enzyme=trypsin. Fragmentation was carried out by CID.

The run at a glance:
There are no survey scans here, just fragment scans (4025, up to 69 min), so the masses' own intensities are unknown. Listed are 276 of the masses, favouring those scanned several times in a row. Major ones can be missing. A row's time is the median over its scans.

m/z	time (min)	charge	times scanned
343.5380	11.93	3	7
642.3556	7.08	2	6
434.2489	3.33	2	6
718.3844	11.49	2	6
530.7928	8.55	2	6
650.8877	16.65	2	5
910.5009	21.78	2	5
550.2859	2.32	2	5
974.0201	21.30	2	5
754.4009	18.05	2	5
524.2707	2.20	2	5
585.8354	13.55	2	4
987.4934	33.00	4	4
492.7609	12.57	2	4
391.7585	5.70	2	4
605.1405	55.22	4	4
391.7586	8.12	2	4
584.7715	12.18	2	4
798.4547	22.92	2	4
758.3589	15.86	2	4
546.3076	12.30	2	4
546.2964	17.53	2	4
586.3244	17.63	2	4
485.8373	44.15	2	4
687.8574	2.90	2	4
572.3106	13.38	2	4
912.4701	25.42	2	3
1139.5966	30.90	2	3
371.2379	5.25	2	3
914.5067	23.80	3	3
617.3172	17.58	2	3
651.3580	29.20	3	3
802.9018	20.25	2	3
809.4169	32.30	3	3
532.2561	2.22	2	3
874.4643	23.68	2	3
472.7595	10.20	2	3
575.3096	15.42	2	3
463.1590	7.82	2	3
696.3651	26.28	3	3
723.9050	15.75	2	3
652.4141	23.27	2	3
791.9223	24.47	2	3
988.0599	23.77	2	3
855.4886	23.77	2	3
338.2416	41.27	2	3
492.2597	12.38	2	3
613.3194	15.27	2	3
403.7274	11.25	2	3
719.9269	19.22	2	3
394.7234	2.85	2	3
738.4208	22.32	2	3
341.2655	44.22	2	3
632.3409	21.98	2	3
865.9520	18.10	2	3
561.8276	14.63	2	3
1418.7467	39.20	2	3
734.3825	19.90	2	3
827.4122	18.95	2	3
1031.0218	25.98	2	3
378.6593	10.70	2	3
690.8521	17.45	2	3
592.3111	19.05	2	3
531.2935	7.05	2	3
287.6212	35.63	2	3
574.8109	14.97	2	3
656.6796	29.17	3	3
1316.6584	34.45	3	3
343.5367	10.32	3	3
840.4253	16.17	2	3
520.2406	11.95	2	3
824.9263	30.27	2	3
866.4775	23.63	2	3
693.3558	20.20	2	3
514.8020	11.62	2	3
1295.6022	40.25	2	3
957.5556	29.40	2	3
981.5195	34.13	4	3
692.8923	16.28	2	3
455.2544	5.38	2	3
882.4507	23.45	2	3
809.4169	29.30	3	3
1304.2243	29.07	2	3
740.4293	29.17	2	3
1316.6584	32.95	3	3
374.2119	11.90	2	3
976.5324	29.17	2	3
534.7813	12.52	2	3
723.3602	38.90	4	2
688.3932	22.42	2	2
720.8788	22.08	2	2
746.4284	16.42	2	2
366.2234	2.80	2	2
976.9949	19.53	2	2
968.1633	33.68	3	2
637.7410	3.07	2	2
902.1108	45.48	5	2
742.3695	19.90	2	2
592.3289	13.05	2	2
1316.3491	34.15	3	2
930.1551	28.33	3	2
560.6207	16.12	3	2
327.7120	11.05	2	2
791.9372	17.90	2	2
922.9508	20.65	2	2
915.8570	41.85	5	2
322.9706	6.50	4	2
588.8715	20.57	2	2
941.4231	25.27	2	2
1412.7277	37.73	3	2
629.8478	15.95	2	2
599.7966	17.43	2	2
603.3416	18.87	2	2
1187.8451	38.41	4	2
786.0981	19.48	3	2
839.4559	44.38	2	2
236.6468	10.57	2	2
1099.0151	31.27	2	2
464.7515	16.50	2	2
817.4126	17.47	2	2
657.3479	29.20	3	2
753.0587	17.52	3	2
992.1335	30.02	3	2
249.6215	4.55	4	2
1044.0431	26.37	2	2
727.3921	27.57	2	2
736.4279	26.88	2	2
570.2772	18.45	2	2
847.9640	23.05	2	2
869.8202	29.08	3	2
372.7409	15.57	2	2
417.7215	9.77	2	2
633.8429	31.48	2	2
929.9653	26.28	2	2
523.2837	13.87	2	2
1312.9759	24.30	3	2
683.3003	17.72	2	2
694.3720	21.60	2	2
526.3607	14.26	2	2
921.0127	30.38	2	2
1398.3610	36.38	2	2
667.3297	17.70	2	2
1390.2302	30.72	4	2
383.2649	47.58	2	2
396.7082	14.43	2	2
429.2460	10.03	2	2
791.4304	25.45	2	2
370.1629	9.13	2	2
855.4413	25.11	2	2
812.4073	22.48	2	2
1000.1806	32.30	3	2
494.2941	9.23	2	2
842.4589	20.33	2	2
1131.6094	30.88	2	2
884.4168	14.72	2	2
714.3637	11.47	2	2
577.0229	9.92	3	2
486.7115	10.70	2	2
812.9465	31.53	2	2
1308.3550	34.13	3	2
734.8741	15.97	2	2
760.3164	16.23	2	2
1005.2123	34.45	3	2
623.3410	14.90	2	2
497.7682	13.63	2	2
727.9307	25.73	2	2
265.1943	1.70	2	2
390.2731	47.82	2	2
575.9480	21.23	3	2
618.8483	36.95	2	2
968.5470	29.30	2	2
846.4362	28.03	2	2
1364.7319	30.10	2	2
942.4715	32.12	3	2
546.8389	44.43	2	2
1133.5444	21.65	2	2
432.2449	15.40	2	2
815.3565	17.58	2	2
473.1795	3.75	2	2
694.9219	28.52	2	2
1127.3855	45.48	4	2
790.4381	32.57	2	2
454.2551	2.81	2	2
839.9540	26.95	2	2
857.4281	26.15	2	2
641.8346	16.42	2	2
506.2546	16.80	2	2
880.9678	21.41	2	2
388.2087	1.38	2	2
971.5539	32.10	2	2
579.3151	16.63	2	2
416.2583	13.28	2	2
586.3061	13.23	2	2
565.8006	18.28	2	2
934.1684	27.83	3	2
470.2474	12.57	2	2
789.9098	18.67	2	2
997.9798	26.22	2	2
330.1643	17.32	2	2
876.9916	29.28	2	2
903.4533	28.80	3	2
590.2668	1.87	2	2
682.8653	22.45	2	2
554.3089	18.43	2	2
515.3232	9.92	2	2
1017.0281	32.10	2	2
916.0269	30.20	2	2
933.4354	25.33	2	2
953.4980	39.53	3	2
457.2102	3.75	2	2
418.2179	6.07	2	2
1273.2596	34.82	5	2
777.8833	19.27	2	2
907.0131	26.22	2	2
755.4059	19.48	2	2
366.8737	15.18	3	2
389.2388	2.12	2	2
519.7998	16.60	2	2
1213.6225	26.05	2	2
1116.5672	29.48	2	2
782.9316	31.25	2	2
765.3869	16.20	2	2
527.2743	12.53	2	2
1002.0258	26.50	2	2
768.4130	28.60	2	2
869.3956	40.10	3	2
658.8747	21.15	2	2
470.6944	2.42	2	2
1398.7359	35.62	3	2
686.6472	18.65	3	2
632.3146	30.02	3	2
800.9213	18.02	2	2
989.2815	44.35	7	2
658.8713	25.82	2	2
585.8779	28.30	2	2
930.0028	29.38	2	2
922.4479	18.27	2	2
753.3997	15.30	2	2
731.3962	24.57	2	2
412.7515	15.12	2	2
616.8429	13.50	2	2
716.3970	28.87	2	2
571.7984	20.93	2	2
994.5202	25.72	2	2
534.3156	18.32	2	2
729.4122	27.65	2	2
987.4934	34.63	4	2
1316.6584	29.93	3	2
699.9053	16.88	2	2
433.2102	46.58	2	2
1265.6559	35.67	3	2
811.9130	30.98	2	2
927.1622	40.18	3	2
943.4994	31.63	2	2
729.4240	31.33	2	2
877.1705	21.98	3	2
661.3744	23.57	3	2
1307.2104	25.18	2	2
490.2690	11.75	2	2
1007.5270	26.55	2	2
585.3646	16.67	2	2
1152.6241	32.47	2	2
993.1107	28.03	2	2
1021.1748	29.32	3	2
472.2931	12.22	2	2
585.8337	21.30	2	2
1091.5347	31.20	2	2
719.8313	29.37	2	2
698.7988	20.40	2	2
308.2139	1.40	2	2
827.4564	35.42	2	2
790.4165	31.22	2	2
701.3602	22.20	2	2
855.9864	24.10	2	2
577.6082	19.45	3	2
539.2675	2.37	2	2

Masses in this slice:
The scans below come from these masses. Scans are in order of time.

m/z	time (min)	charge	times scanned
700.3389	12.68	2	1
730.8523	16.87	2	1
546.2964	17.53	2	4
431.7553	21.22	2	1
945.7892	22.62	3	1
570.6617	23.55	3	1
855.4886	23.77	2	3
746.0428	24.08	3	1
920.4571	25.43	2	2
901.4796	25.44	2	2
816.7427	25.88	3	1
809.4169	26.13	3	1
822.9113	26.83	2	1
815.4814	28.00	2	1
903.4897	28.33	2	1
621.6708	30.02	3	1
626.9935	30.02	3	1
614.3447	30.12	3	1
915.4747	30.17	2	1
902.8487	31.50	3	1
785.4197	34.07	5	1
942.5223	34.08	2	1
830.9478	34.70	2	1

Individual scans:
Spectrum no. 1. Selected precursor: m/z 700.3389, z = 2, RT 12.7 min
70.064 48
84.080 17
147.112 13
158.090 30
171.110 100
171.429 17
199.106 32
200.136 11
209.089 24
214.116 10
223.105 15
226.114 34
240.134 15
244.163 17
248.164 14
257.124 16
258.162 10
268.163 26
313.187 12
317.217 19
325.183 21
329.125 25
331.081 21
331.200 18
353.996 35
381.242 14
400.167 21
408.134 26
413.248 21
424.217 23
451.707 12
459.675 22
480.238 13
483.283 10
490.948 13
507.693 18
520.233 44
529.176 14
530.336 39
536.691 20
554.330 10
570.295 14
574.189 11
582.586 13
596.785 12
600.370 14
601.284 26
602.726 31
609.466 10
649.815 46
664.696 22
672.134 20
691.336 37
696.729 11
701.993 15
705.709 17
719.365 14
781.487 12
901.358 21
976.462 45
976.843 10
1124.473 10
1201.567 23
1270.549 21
What each peak is:
70.064  imm P
84.080  imm K-NH3
147.112  y1
171.110  a2
199.106  b2
240.134  internal PAA
248.164  y2
268.163  a3
329.125  internal C[Carbamidomethyl]PA
424.217  b4
480.238  y4
601.284  y11^2+
649.815  y12^2+
691.336  precursor-H2O^2+
719.365  y7
976.462  y9
1201.567  y11
Top candidate: TPPQPC[Carbamidomethyl]PAATMTK
ID confidence: 99%
Other candidates: none in contention

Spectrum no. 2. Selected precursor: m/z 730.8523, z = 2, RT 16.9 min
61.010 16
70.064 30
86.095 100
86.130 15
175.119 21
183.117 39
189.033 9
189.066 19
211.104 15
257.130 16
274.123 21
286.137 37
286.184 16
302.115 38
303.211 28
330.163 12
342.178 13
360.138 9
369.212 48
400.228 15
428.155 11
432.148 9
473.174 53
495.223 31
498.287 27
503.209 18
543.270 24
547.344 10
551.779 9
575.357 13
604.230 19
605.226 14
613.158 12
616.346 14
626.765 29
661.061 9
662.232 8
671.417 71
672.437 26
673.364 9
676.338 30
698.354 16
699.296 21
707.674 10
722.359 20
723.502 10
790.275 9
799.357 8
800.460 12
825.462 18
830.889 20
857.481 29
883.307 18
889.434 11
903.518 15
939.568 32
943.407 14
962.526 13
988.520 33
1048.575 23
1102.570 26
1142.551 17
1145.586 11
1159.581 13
What each peak is:
70.064  imm P
86.095  imm L/I
175.119  y1
189.033  b1
189.066  internal MG
274.123  a2
286.184  y2-NH3
302.115  b2
303.211  y2
369.212  internal PASL
473.174  b4
543.270  y10-NH3^2+
551.779  y10^2+
604.230  b5
671.417  y6
790.275  b7
800.460  y7
857.481  y8
988.520  y9
1102.570  y10
1142.551  y11-NH3
1159.581  y11
Top candidate: [Formyl]-C[Carbamidomethyl]IGNMGEPASLKR
ID confidence: 90%
Other candidates: none in contention

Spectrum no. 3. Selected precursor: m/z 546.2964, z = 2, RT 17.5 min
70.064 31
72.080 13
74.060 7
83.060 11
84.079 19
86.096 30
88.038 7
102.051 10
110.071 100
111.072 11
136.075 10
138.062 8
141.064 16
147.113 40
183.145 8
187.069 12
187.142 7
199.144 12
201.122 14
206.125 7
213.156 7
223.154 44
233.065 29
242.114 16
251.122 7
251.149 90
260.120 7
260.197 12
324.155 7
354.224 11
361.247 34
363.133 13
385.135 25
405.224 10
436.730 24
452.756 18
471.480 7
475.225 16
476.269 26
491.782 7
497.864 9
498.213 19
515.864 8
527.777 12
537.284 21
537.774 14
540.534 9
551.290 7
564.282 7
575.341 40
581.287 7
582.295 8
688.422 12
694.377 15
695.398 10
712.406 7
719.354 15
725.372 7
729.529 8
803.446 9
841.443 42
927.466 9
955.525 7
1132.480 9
What each peak is:
70.064  imm P
86.096  imm L/I
110.071  imm H
136.075  imm Y
147.113  y1
223.154  a2
251.149  b2
537.284  precursor-H2O^2+
537.774  precursor-NH3^2+
581.287  y5
694.377  y6
695.398  b6
841.443  y7
927.466  b8-H2O
Top candidate: HLFLPSSYK
ID confidence: 98%
Other candidates: none in contention

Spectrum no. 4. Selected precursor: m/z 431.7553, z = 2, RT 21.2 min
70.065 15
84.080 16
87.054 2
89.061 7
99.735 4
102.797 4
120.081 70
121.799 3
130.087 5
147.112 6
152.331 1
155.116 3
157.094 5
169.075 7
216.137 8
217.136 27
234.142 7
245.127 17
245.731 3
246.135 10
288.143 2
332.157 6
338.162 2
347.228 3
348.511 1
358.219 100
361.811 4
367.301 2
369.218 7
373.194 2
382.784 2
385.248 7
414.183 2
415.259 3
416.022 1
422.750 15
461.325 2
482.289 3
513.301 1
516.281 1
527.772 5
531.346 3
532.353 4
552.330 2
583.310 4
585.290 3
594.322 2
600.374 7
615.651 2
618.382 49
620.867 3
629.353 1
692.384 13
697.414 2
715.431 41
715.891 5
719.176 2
What each peak is:
70.065  imm P
84.080  imm K-NH3
120.081  imm F
130.087  y1-NH3
147.112  y1
216.137  y2-H2O
217.136  a2
234.142  y2
245.127  b2
332.157  b3
347.228  y3
358.219  y7^2+
422.750  precursor-H2O^2+
516.281  b5
531.346  y5
600.374  y6-H2O
618.382  y6
629.353  b6
697.414  y7-H2O
715.431  y7
Top candidate: FPSAIISK
ID confidence: 98%
Other candidates: none in contention

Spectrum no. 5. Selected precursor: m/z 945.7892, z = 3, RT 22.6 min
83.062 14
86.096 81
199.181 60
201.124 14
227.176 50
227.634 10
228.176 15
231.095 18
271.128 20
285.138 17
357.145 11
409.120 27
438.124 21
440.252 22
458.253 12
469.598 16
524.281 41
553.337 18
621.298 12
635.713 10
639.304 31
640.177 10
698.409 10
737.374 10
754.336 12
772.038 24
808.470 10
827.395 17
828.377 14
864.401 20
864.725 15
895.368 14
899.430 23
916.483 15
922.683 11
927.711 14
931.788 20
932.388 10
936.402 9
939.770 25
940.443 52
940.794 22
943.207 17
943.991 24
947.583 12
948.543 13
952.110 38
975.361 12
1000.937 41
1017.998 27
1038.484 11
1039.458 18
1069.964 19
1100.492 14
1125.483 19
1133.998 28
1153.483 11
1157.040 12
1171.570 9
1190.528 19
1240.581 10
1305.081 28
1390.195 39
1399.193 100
What each peak is:
86.096  imm L/I
199.181  a2
227.176  b2
524.281  y4
621.298  y5-H2O
639.304  y5
698.409  b6
754.336  y6
939.770  precursor-H2O^3+
948.543  b8
1000.937  y16^2+
1038.484  y8
1240.581  y20^2+
1305.081  y21^2+
Top candidate: IIETLQHIVLNNQQDFHDDVSYR plus a potassium ion in place of a proton (+37.956 Da), site not determined
ID confidence: 40%
Other candidates: none in contention

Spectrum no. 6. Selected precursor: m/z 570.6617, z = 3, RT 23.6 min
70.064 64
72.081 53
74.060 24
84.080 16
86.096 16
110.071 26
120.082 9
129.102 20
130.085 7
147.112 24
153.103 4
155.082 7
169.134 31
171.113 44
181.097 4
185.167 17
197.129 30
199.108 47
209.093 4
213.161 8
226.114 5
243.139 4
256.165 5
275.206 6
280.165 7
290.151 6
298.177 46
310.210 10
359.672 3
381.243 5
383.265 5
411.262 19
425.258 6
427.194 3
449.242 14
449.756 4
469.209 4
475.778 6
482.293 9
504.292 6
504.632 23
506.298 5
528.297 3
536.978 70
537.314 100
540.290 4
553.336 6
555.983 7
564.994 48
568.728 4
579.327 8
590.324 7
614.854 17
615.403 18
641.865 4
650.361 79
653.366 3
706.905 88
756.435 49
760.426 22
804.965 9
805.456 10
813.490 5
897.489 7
What each peak is:
70.064  imm P
72.081  imm V
74.060  y1^2+
84.080  imm K-NH3
86.096  imm L/I
110.071  imm H
120.082  imm F
129.102  y1-H2O
130.085  y1-NH3
147.112  y1
169.134  internal PV-CO
171.113  a2
181.097  b2-H2O
197.129  internal PV
199.108  b2
213.161  internal VL
256.165  internal LAA
275.206  y2
280.165  b3-H2O
290.151  internal AAF
298.177  b3
310.210  internal PVL
383.265  a4
411.262  b4
449.242  y8^2+
475.778  b9^2+
482.293  b5
504.292  b10^2+
536.978  y15^3+
537.314  y15^3+ isotope
553.336  b6
564.994  precursor-NH3^3+
579.327  y10^2+
590.324  y5
614.854  y11^2+
650.361  y12^2+
706.905  y13^2+
756.435  y14^2+
760.426  y7
804.965  y15^2+
813.490  b8
897.489  y8
Top candidate: TPVLAAFLHGISNNKK
ID confidence: 99%
Other candidates: none in contention

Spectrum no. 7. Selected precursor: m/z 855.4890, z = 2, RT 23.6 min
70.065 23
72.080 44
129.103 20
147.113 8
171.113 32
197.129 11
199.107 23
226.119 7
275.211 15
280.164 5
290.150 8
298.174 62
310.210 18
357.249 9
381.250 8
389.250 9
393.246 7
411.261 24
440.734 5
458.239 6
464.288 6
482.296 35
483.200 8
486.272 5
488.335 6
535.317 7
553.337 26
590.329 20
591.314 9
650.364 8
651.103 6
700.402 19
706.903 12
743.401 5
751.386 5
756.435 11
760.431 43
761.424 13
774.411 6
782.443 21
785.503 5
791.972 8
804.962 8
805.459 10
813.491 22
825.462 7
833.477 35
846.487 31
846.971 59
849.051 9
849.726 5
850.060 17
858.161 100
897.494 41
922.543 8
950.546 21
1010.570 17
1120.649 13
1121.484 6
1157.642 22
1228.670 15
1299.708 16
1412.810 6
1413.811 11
Same neutral mass as scan 6, at another charge and at about the same time. The peaks in common include that scan's y2, y5, y7, y8, y12^2+, y13^2+, y14^2+ and y15^2+.
What each peak is:
70.065  imm P
72.080  imm V
129.103  y1-H2O
147.113  y1
171.113  a2
197.129  internal PV
199.107  b2
275.211  y2
280.164  b3-H2O
290.150  internal AAF
298.174  b3
310.210  internal PVL
381.250  internal PVLA
389.250  y3
393.246  b4-H2O
411.261  b4
440.734  y8-NH3^2+
464.288  b5-H2O
482.296  b5
486.272  y4-NH3
535.317  b6-H2O
553.337  b6
590.329  y5
650.364  y12^2+
700.402  b7
706.903  y13^2+
743.401  y7-NH3
756.435  y14^2+
760.431  y7
782.443  b15^2+
804.962  y15^2+
805.459  y15^2+ isotope
813.491  b8
846.487  precursor-H2O^2+
846.971  precursor-NH3^2+
897.494  y8
950.546  b9
1010.570  y9
1120.649  b11
1157.642  y10
1228.670  y11
1299.708  y12
1412.810  y13
Top candidate: TPVLAAFLHGISNNKK
ID confidence: 99%
Other candidates: none in contention

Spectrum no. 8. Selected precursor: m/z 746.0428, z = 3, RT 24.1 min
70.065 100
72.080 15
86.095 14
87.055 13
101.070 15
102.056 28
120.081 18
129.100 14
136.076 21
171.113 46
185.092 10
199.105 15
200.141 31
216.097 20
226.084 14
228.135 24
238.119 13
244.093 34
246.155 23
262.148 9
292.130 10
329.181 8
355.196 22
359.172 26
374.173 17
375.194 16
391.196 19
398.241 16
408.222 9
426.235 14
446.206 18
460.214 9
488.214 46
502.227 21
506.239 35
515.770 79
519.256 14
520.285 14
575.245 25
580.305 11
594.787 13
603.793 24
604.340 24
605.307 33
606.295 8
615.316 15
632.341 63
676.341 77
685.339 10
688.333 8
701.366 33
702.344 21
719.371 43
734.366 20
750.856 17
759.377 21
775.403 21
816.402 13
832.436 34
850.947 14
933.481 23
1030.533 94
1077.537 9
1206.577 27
What each peak is:
70.065  imm P
72.080  imm V
86.095  imm L/I
87.055  imm N
101.070  a1
102.056  imm E
120.081  imm F
136.076  imm Y
171.113  internal VA
185.092  internal SP
199.105  internal PT
200.141  a2
216.097  internal NE-CO
226.084  internal NE-H2O
228.135  b2
244.093  internal NE
246.155  y2
292.130  internal YQ
329.181  internal QIS
355.196  internal PTGV
359.172  internal PFN
374.173  b3-NH3
375.194  y3
391.196  b3
426.235  internal QISP
446.206  internal SPFN
488.214  internal PFNE
502.227  b4-NH3
506.239  y4
515.770  y10^2+
519.256  b4
604.340  a5
605.307  y5
615.316  b5-NH3
632.341  b5
676.341  y6
701.366  b6-H2O
702.344  b6-NH3
719.371  b6
750.856  y14-NH3^2+
759.377  y14^2+
775.403  y7
832.436  y8
933.481  y9
1030.533  y10
1077.537  b9
1206.577  b10
Top candidate: QVYQISPFNEPTGVAVMEAR
ID confidence: 99%
Other candidates: none in contention

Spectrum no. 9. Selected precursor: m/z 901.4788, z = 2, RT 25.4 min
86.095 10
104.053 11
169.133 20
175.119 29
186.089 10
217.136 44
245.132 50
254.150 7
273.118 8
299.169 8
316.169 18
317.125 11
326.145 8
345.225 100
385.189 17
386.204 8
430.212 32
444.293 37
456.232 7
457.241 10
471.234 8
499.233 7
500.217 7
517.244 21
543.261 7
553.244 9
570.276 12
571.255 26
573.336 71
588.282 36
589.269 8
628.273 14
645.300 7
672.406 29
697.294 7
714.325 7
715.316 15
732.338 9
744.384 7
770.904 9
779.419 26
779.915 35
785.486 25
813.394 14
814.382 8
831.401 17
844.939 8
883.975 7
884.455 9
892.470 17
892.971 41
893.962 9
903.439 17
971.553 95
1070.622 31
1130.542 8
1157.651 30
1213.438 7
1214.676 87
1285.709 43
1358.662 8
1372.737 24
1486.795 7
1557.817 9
What each peak is:
86.095  imm L/I
104.053  imm M
175.119  y1
186.089  internal AN
217.136  a2
245.132  b2
273.118  internal ANS
316.169  b3
345.225  y3
430.212  b4
444.293  y4
499.233  b5-H2O
500.217  b5-NH3
517.244  b5
570.276  b6-H2O
571.255  b6-NH3
573.336  y5
588.282  b6
628.273  b7-NH3
645.300  b7
672.406  y6
714.325  b8-H2O
715.316  b8-NH3
732.338  b8
770.904  y16-NH3^2+
779.419  y16^2+
779.915  y16^2+ isotope
785.486  y7
813.394  b9-H2O
814.382  b9-NH3
831.401  b9
844.939  y17^2+
892.470  precursor-H2O^2+
892.971  precursor-NH3^2+
971.553  y9
1070.622  y10
1130.542  b12
1157.651  y11
1214.676  y12
1285.709  y13
1358.662  b14
1372.737  y14
1486.795  y15
1557.817  y16
Top candidate: LMANSAGSVADLVEVGIR
ID confidence: 99%
Other candidates: none in contention

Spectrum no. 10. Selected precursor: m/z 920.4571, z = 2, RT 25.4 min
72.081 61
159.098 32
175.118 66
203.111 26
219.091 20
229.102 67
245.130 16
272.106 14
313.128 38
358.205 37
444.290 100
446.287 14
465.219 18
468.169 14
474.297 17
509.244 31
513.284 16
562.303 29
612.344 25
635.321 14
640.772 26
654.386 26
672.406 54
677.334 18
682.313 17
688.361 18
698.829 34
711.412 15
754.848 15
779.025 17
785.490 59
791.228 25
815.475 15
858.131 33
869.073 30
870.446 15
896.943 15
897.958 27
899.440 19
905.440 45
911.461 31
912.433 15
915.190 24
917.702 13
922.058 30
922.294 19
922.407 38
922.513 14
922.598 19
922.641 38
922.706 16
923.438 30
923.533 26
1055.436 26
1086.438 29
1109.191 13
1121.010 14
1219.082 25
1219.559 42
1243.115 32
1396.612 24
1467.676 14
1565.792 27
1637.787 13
What each peak is: none made
Top candidate: unidentified

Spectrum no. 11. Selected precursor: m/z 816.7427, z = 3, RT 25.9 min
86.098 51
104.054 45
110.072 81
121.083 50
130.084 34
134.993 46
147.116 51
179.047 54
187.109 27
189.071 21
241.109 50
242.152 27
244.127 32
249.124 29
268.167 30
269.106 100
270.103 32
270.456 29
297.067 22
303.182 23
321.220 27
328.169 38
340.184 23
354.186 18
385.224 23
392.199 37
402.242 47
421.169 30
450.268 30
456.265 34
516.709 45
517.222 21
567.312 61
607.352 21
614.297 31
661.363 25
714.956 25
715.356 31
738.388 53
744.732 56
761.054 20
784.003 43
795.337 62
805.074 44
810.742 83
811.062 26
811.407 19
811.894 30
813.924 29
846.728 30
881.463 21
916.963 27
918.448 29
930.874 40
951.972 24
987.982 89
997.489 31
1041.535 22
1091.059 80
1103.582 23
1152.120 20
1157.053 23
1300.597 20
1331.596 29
What each peak is:
86.098  imm L/I
104.054  imm M
110.072  imm H
130.084  y1-NH3
241.109  a2
269.106  b2
385.224  y3
456.265  y4
517.222  b4
810.742  precursor-H2O^3+
811.062  precursor-NH3^3+
881.463  b8-H2O
916.963  y17^2+
987.982  b18-H2O^2+
Top candidate: HMTFVIGINTNMIQAGLEAHTK with a sodium ion in place of a proton (+21.982 Da) (unlocalised)
ID confidence: 30%
Other candidates: none in contention

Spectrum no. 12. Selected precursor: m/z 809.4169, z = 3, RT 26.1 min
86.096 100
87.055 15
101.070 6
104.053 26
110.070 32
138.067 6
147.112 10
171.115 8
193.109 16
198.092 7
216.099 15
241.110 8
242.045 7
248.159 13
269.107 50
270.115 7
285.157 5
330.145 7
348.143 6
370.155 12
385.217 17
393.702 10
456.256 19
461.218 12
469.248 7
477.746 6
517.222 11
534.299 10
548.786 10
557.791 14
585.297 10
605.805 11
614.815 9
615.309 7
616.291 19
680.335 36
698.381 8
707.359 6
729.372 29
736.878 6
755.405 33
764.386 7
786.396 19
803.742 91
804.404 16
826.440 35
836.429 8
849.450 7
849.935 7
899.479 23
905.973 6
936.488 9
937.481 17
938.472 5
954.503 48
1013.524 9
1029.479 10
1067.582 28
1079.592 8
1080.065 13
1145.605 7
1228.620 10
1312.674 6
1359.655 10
What each peak is:
86.096  imm L/I
87.055  imm N
101.070  imm Q
104.053  imm M
110.070  imm H
147.112  y1
216.099  internal NT
241.110  a2
248.159  y2
269.107  b2
285.157  internal GIN
370.155  b3
385.217  y3
393.702  b7^2+
456.256  y4
469.248  y9-NH3^2+
477.746  y9^2+
517.222  b4
534.299  y10^2+
548.786  b10-H2O^2+
557.791  b10^2+
585.297  y5
605.805  b11-H2O^2+
614.815  b11^2+
616.291  b5
680.335  b12^2+
698.381  y6
707.359  y13^2+
729.372  b6
736.878  b13^2+
755.405  y7
764.386  y14^2+
786.396  b7
803.742  precursor-NH3^3+
826.440  y8
836.429  b15^2+
849.450  y16^2+
899.479  b8
905.973  y17^2+
936.488  y9-H2O
937.481  y9-NH3
954.503  y9
1013.524  b9
1067.582  y10
1228.620  b11
1312.674  y12
1359.655  b12
Top candidate: HMTFVIGINTNMIQAGLEAHTK
ID confidence: 99%
Other candidates: none in contention

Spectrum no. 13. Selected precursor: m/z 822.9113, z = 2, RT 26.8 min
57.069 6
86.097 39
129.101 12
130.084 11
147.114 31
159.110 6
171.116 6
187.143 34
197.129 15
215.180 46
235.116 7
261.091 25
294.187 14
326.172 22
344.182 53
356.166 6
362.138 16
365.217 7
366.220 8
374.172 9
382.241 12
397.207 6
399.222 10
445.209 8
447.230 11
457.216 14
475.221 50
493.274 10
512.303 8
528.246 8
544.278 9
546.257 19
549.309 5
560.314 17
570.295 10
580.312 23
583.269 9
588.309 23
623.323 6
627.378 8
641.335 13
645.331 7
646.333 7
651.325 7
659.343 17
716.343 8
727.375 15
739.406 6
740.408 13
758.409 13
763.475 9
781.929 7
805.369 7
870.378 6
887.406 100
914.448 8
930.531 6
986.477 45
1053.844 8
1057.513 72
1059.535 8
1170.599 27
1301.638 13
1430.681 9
What each peak is:
86.097  imm L/I
129.101  y1-H2O
130.084  y1-NH3
147.114  y1
187.143  a2
197.129  b2-H2O
261.091  internal EM
294.187  y2
326.172  b3-H2O
344.182  b3
356.166  internal EMI-H2O
362.138  internal TEM
365.217  y3
374.172  internal EMI
445.209  internal EMIA
447.230  a4
457.216  b4-H2O
475.221  b4
493.274  y4
560.314  a5
570.295  b5-H2O
580.312  y5
588.309  b5
641.335  b6-H2O
651.325  y11^2+
659.343  b6
727.375  y6
740.408  b7-H2O
758.409  b7
870.378  y7-NH3
887.406  y7
986.477  y8
1057.513  y9
1170.599  y10
1301.638  y11
1430.681  y12
Top candidate: LTEMIAVC[Carbamidomethyl]FSQAFK
ID confidence: 99%
Other candidates: none in contention

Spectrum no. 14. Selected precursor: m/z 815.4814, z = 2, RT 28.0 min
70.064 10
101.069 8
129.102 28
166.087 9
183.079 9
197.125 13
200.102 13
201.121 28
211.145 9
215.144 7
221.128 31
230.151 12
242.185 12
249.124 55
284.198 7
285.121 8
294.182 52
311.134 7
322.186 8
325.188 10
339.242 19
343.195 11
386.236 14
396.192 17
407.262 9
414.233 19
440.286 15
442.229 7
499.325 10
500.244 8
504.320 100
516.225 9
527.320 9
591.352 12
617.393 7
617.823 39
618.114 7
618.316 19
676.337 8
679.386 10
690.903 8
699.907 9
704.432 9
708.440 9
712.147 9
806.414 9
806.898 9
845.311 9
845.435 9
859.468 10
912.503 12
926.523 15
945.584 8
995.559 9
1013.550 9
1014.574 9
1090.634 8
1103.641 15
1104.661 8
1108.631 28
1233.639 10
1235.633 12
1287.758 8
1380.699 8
What each peak is:
70.064  imm P
101.069  imm Q
166.087  y1
197.125  b2-H2O
294.182  y2
325.188  b3-H2O
343.195  b3
386.236  a4
407.262  y3
414.233  b4
499.325  a5
504.320  y4
527.320  b5
617.393  y5
699.907  y13-NH3^2+
704.432  y6
926.523  b9
945.584  y8
995.559  b10-H2O
1013.550  b10
1103.641  y10
1108.631  b11-H2O
1287.758  y12
Top candidate: LTQALTGQLSIPIKF
ID confidence: 99%
Other candidates: none in contention

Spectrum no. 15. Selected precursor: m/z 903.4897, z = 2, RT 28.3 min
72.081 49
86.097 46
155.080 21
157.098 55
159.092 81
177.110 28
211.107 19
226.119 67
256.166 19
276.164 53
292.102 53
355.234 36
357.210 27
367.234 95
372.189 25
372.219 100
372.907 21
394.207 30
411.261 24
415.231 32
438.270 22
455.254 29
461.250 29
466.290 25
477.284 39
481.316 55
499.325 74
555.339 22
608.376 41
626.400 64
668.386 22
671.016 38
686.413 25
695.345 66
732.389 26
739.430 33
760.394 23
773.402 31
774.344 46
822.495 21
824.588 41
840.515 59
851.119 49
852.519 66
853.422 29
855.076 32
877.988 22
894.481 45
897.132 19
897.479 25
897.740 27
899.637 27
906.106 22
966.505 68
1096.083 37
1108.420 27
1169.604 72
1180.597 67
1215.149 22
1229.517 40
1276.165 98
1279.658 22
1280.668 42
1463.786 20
What each peak is:
72.081  imm V
86.097  imm L/I
155.080  b2-H2O
226.119  b3-H2O
276.164  y2
355.234  internal AVLA
438.270  b5-H2O
461.250  y4
608.376  b7-H2O
695.345  y6
732.389  y14^2+
853.422  y8
894.481  precursor-H2O^2+
966.505  y9
1180.597  y11
1279.658  y12
1463.786  y14
Top candidate: ATAVLAVDVIASSFGQTR
ID confidence: 90%
Other candidates: none in contention

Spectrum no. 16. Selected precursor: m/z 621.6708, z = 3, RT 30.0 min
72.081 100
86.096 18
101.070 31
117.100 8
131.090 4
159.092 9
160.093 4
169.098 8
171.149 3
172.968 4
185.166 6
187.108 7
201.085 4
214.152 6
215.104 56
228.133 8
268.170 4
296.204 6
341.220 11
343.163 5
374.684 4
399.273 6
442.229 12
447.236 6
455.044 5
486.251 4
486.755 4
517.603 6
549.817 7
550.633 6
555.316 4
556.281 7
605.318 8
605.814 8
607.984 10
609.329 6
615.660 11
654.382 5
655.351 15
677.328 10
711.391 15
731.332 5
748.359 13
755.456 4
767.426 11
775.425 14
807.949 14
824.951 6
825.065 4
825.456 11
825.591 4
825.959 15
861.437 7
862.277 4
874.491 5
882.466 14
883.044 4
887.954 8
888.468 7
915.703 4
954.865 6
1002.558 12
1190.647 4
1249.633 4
What each peak is: none made
Top candidate: no peptide assigned

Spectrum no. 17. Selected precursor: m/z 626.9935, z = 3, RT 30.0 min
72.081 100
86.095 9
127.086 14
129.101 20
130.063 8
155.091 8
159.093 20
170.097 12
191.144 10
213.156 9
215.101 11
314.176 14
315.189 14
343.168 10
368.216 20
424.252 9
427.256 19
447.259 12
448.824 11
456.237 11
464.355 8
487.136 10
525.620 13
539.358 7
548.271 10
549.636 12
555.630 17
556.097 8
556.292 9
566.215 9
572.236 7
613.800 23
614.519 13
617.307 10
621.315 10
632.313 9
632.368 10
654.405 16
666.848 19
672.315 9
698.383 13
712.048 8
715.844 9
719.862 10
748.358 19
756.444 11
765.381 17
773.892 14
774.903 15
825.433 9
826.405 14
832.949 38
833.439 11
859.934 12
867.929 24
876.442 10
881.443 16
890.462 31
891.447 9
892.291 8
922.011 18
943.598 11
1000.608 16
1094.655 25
What each peak is: none made
Top candidate: no confident match

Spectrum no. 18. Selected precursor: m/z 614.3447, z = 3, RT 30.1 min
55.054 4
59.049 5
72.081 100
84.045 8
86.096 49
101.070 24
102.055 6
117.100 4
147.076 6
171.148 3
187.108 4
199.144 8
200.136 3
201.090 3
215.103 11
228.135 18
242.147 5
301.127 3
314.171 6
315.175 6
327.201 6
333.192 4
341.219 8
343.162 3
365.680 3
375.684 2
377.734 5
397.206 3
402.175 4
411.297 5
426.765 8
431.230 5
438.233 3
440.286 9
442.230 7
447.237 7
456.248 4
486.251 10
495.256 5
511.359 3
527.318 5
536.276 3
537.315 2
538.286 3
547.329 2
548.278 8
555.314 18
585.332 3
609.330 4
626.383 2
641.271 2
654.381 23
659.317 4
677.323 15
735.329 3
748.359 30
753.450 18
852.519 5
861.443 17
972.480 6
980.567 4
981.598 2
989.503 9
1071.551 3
What each peak is:
72.081  imm V
84.045  imm E-H2O
86.096  imm L/I
101.070  imm Q
102.055  imm E
171.148  internal VV-CO
187.108  a2
199.144  internal VV
215.103  b2
228.135  internal VQ
242.147  internal QL
301.127  internal NW
314.171  b3
327.201  internal VVQ
333.192  y2
341.219  internal VQL
343.162  internal DVQ
365.680  y6-H2O^2+
402.175  internal TNW
411.297  internal LVVV
431.230  y7^2+
440.286  internal VQLV
442.230  b4
447.237  y3
456.248  internal DVQL
486.251  y8-H2O^2+
495.256  y8^2+
527.318  a5
536.276  y9-NH3^2+
538.286  b5-NH3
548.278  y4
555.314  b5
626.383  a6
654.381  b6
659.317  y5-H2O
677.323  y5
748.359  y6
753.450  b7
852.519  b8
861.443  y7
972.480  y8-NH3
980.567  b9
989.503  y8
1071.551  y9-NH3
Top candidate: VDVQLVVVQLAETNWK
ID confidence: 99%
Other candidates: none in contention

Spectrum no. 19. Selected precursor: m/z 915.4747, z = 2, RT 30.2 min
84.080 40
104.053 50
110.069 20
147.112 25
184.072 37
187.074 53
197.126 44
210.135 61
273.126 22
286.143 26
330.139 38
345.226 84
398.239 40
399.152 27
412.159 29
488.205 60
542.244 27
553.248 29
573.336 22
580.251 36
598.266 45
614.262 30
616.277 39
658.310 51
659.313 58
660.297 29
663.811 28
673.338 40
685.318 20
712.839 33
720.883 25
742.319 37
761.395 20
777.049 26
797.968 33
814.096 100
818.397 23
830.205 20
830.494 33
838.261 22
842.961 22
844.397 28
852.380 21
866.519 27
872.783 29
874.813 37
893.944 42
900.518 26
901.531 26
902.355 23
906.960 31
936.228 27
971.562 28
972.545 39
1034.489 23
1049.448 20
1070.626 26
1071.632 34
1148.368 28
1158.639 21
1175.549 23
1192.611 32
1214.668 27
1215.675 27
What each peak is:
104.053  imm M
273.126  b2
286.143  internal VAD
330.139  internal NSAG
345.226  y3
573.336  y5
598.266  b6-H2O
616.277  b6
742.319  b8-H2O
900.518  y8
906.960  precursor-NH3^2+
971.562  y9
1070.626  y10
1071.632  y10 isotope
1214.668  y12
1215.675  y12 isotope
Top candidate: [Formyl]-LMANSAGSVADLVEVGIR
ID confidence: 40%
Other candidates: none in contention

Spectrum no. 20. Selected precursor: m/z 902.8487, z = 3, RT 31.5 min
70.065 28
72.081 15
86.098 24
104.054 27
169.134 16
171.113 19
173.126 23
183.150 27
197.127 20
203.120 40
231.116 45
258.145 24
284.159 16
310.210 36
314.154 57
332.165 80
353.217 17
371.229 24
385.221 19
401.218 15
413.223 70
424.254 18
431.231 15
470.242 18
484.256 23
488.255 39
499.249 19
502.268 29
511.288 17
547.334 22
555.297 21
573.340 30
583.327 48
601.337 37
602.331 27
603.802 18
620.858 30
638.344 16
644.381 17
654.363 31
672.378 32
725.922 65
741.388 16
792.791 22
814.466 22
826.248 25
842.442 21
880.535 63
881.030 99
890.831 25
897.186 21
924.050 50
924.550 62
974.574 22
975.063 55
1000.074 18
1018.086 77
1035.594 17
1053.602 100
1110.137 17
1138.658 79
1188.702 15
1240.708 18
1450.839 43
What each peak is:
70.065  imm P
72.081  imm V
86.098  imm L/I
104.054  imm M
169.134  internal PV-CO
171.113  internal GI
197.127  internal PV
203.120  a2
231.116  b2
258.145  internal TVG
284.159  internal SPV
310.210  internal PVL
314.154  b3-H2O
332.165  b3
371.229  internal TVGI
413.223  b4-H2O
431.231  b4
470.242  b5-H2O
488.255  b5
573.340  a6
583.327  b6-H2O
601.337  b6
620.858  y11^2+
644.381  a7
654.363  b7-H2O
672.378  b7
725.922  y13^2+
741.388  b8-H2O
842.442  b9-H2O
880.535  y16^2+
881.030  y16^2+ isotope
897.186  precursor-NH3^3+
924.050  y17^2+
924.550  y17^2+ isotope
974.574  y18^2+
1018.086  y19^2+
1053.602  y20^2+
1110.137  y21^2+
1138.658  y22^2+
1240.708  y11
1450.839  y13
Top candidate: MVTVGIASTSPVLPLPDVMLLARPTK
ID confidence: 90%
Other candidates: none in contention

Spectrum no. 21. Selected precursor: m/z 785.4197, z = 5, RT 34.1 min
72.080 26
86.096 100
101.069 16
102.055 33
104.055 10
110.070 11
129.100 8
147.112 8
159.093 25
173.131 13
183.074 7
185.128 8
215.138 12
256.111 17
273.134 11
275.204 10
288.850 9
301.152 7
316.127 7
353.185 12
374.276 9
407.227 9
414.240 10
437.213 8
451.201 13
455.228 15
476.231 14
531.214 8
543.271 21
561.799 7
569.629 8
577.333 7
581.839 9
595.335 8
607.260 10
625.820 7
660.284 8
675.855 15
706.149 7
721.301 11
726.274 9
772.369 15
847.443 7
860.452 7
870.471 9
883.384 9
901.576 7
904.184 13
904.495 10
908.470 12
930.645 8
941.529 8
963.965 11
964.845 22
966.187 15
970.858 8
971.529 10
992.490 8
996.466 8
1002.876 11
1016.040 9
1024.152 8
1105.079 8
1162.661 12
What each peak is:
72.080  imm V
86.096  imm L/I
101.069  a1
102.055  imm E
104.055  imm M
110.070  imm H
147.112  y1
159.093  imm W
275.204  y2
301.152  internal AQT
353.185  b3-H2O
374.276  y3
772.369  b6
870.471  y24^3+
883.384  b7-H2O
901.576  y8
996.466  b8-H2O
1105.079  y20-H2O^2+
Top candidate: QELTNWEIAQTVLVALHSSSPTQEVMEEATLIVKK
ID confidence: 60%
Other candidates: none in contention

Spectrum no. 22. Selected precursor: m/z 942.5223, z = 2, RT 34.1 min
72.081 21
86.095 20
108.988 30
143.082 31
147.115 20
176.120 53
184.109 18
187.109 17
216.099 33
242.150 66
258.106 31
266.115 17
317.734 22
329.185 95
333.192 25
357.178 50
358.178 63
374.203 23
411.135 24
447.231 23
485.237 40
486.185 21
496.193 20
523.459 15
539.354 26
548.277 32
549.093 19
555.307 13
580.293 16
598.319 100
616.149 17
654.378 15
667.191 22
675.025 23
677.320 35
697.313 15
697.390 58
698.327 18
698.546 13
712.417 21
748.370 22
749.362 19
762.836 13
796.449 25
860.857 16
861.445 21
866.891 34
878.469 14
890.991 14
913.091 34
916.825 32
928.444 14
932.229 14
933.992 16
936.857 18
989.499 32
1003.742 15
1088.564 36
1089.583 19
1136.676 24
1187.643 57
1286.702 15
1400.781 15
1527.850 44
Against scan 18, this peptide measures about 43.02 Da heavier. Recurring here: scan 18's y2, y3, y4, y5, y6, y7 and y8. Moved by the same mass: scan 18's b4 to 485.237, b5 to 598.319, b6 to 697.390, b7 to 796.449.
What each peak is:
72.081  imm V
86.095  imm L/I
143.082  b1
147.115  y1
216.099  internal TN
242.150  internal QL
258.106  b2
329.185  a3
333.192  y2
357.178  b3
447.231  y3
485.237  b4
548.277  y4
598.319  b5
677.320  y5
697.390  b6
748.370  y6
796.449  b7
861.445  y7
933.992  precursor-NH3^2+
989.499  y8
1088.564  y9
1136.676  b10
1187.643  y10
1286.702  y11
1527.850  y13
Top candidate: [Carbamyl]-VDVQLVVVQLAETNWK
ID confidence: 90%
Other candidates: none in contention

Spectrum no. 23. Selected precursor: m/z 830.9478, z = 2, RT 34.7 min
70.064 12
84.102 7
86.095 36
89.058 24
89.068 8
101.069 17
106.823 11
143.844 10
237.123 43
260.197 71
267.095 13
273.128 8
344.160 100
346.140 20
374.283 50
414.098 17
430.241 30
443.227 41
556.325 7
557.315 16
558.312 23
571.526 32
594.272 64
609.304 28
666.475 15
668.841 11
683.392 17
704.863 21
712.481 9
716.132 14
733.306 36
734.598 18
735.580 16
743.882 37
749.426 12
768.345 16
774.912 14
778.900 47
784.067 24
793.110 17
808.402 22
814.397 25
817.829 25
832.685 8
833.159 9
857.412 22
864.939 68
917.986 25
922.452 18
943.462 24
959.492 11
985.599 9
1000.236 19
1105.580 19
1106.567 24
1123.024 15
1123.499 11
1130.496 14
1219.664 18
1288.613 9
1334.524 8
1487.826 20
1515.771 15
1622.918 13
What each peak is: none made
Top candidate: no confident match

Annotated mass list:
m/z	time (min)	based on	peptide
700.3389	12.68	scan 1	TPPQPC[Carbamidomethyl]PAATMTK
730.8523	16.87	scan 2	[Formyl]-C[Carbamidomethyl]IGNMGEPASLKR
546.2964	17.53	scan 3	HLFLPSSYK
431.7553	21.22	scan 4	FPSAIISK
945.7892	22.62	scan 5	IIETLQHIVLNNQQDFHDDVSYR plus a potassium ion in place of a proton (+37.956 Da), site not determined (only a guess)
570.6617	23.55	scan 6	TPVLAAFLHGISNNKK
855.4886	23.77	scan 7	TPVLAAFLHGISNNKK
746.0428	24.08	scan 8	QVYQISPFNEPTGVAVMEAR
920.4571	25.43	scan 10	unknown
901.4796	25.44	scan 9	LMANSAGSVADLVEVGIR
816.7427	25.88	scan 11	HMTFVIGINTNMIQAGLEAHTK with a sodium ion in place of a proton (+21.982 Da) (unlocalised) (only a guess)
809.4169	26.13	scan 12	HMTFVIGINTNMIQAGLEAHTK
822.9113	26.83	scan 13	LTEMIAVC[Carbamidomethyl]FSQAFK
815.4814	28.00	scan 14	LTQALTGQLSIPIKF
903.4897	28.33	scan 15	ATAVLAVDVIASSFGQTR
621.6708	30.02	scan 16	unknown
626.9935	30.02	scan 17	unknown
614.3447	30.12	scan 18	VDVQLVVVQLAETNWK
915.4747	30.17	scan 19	[Formyl]-LMANSAGSVADLVEVGIR (only a guess)
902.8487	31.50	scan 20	MVTVGIASTSPVLPLPDVMLLARPTK
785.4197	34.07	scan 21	QELTNWEIAQTVLVALHSSSPTQEVMEEATLIVKK (uncertain)
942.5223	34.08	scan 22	[Carbamyl]-VDVQLVVVQLAETNWK
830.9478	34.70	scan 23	unknown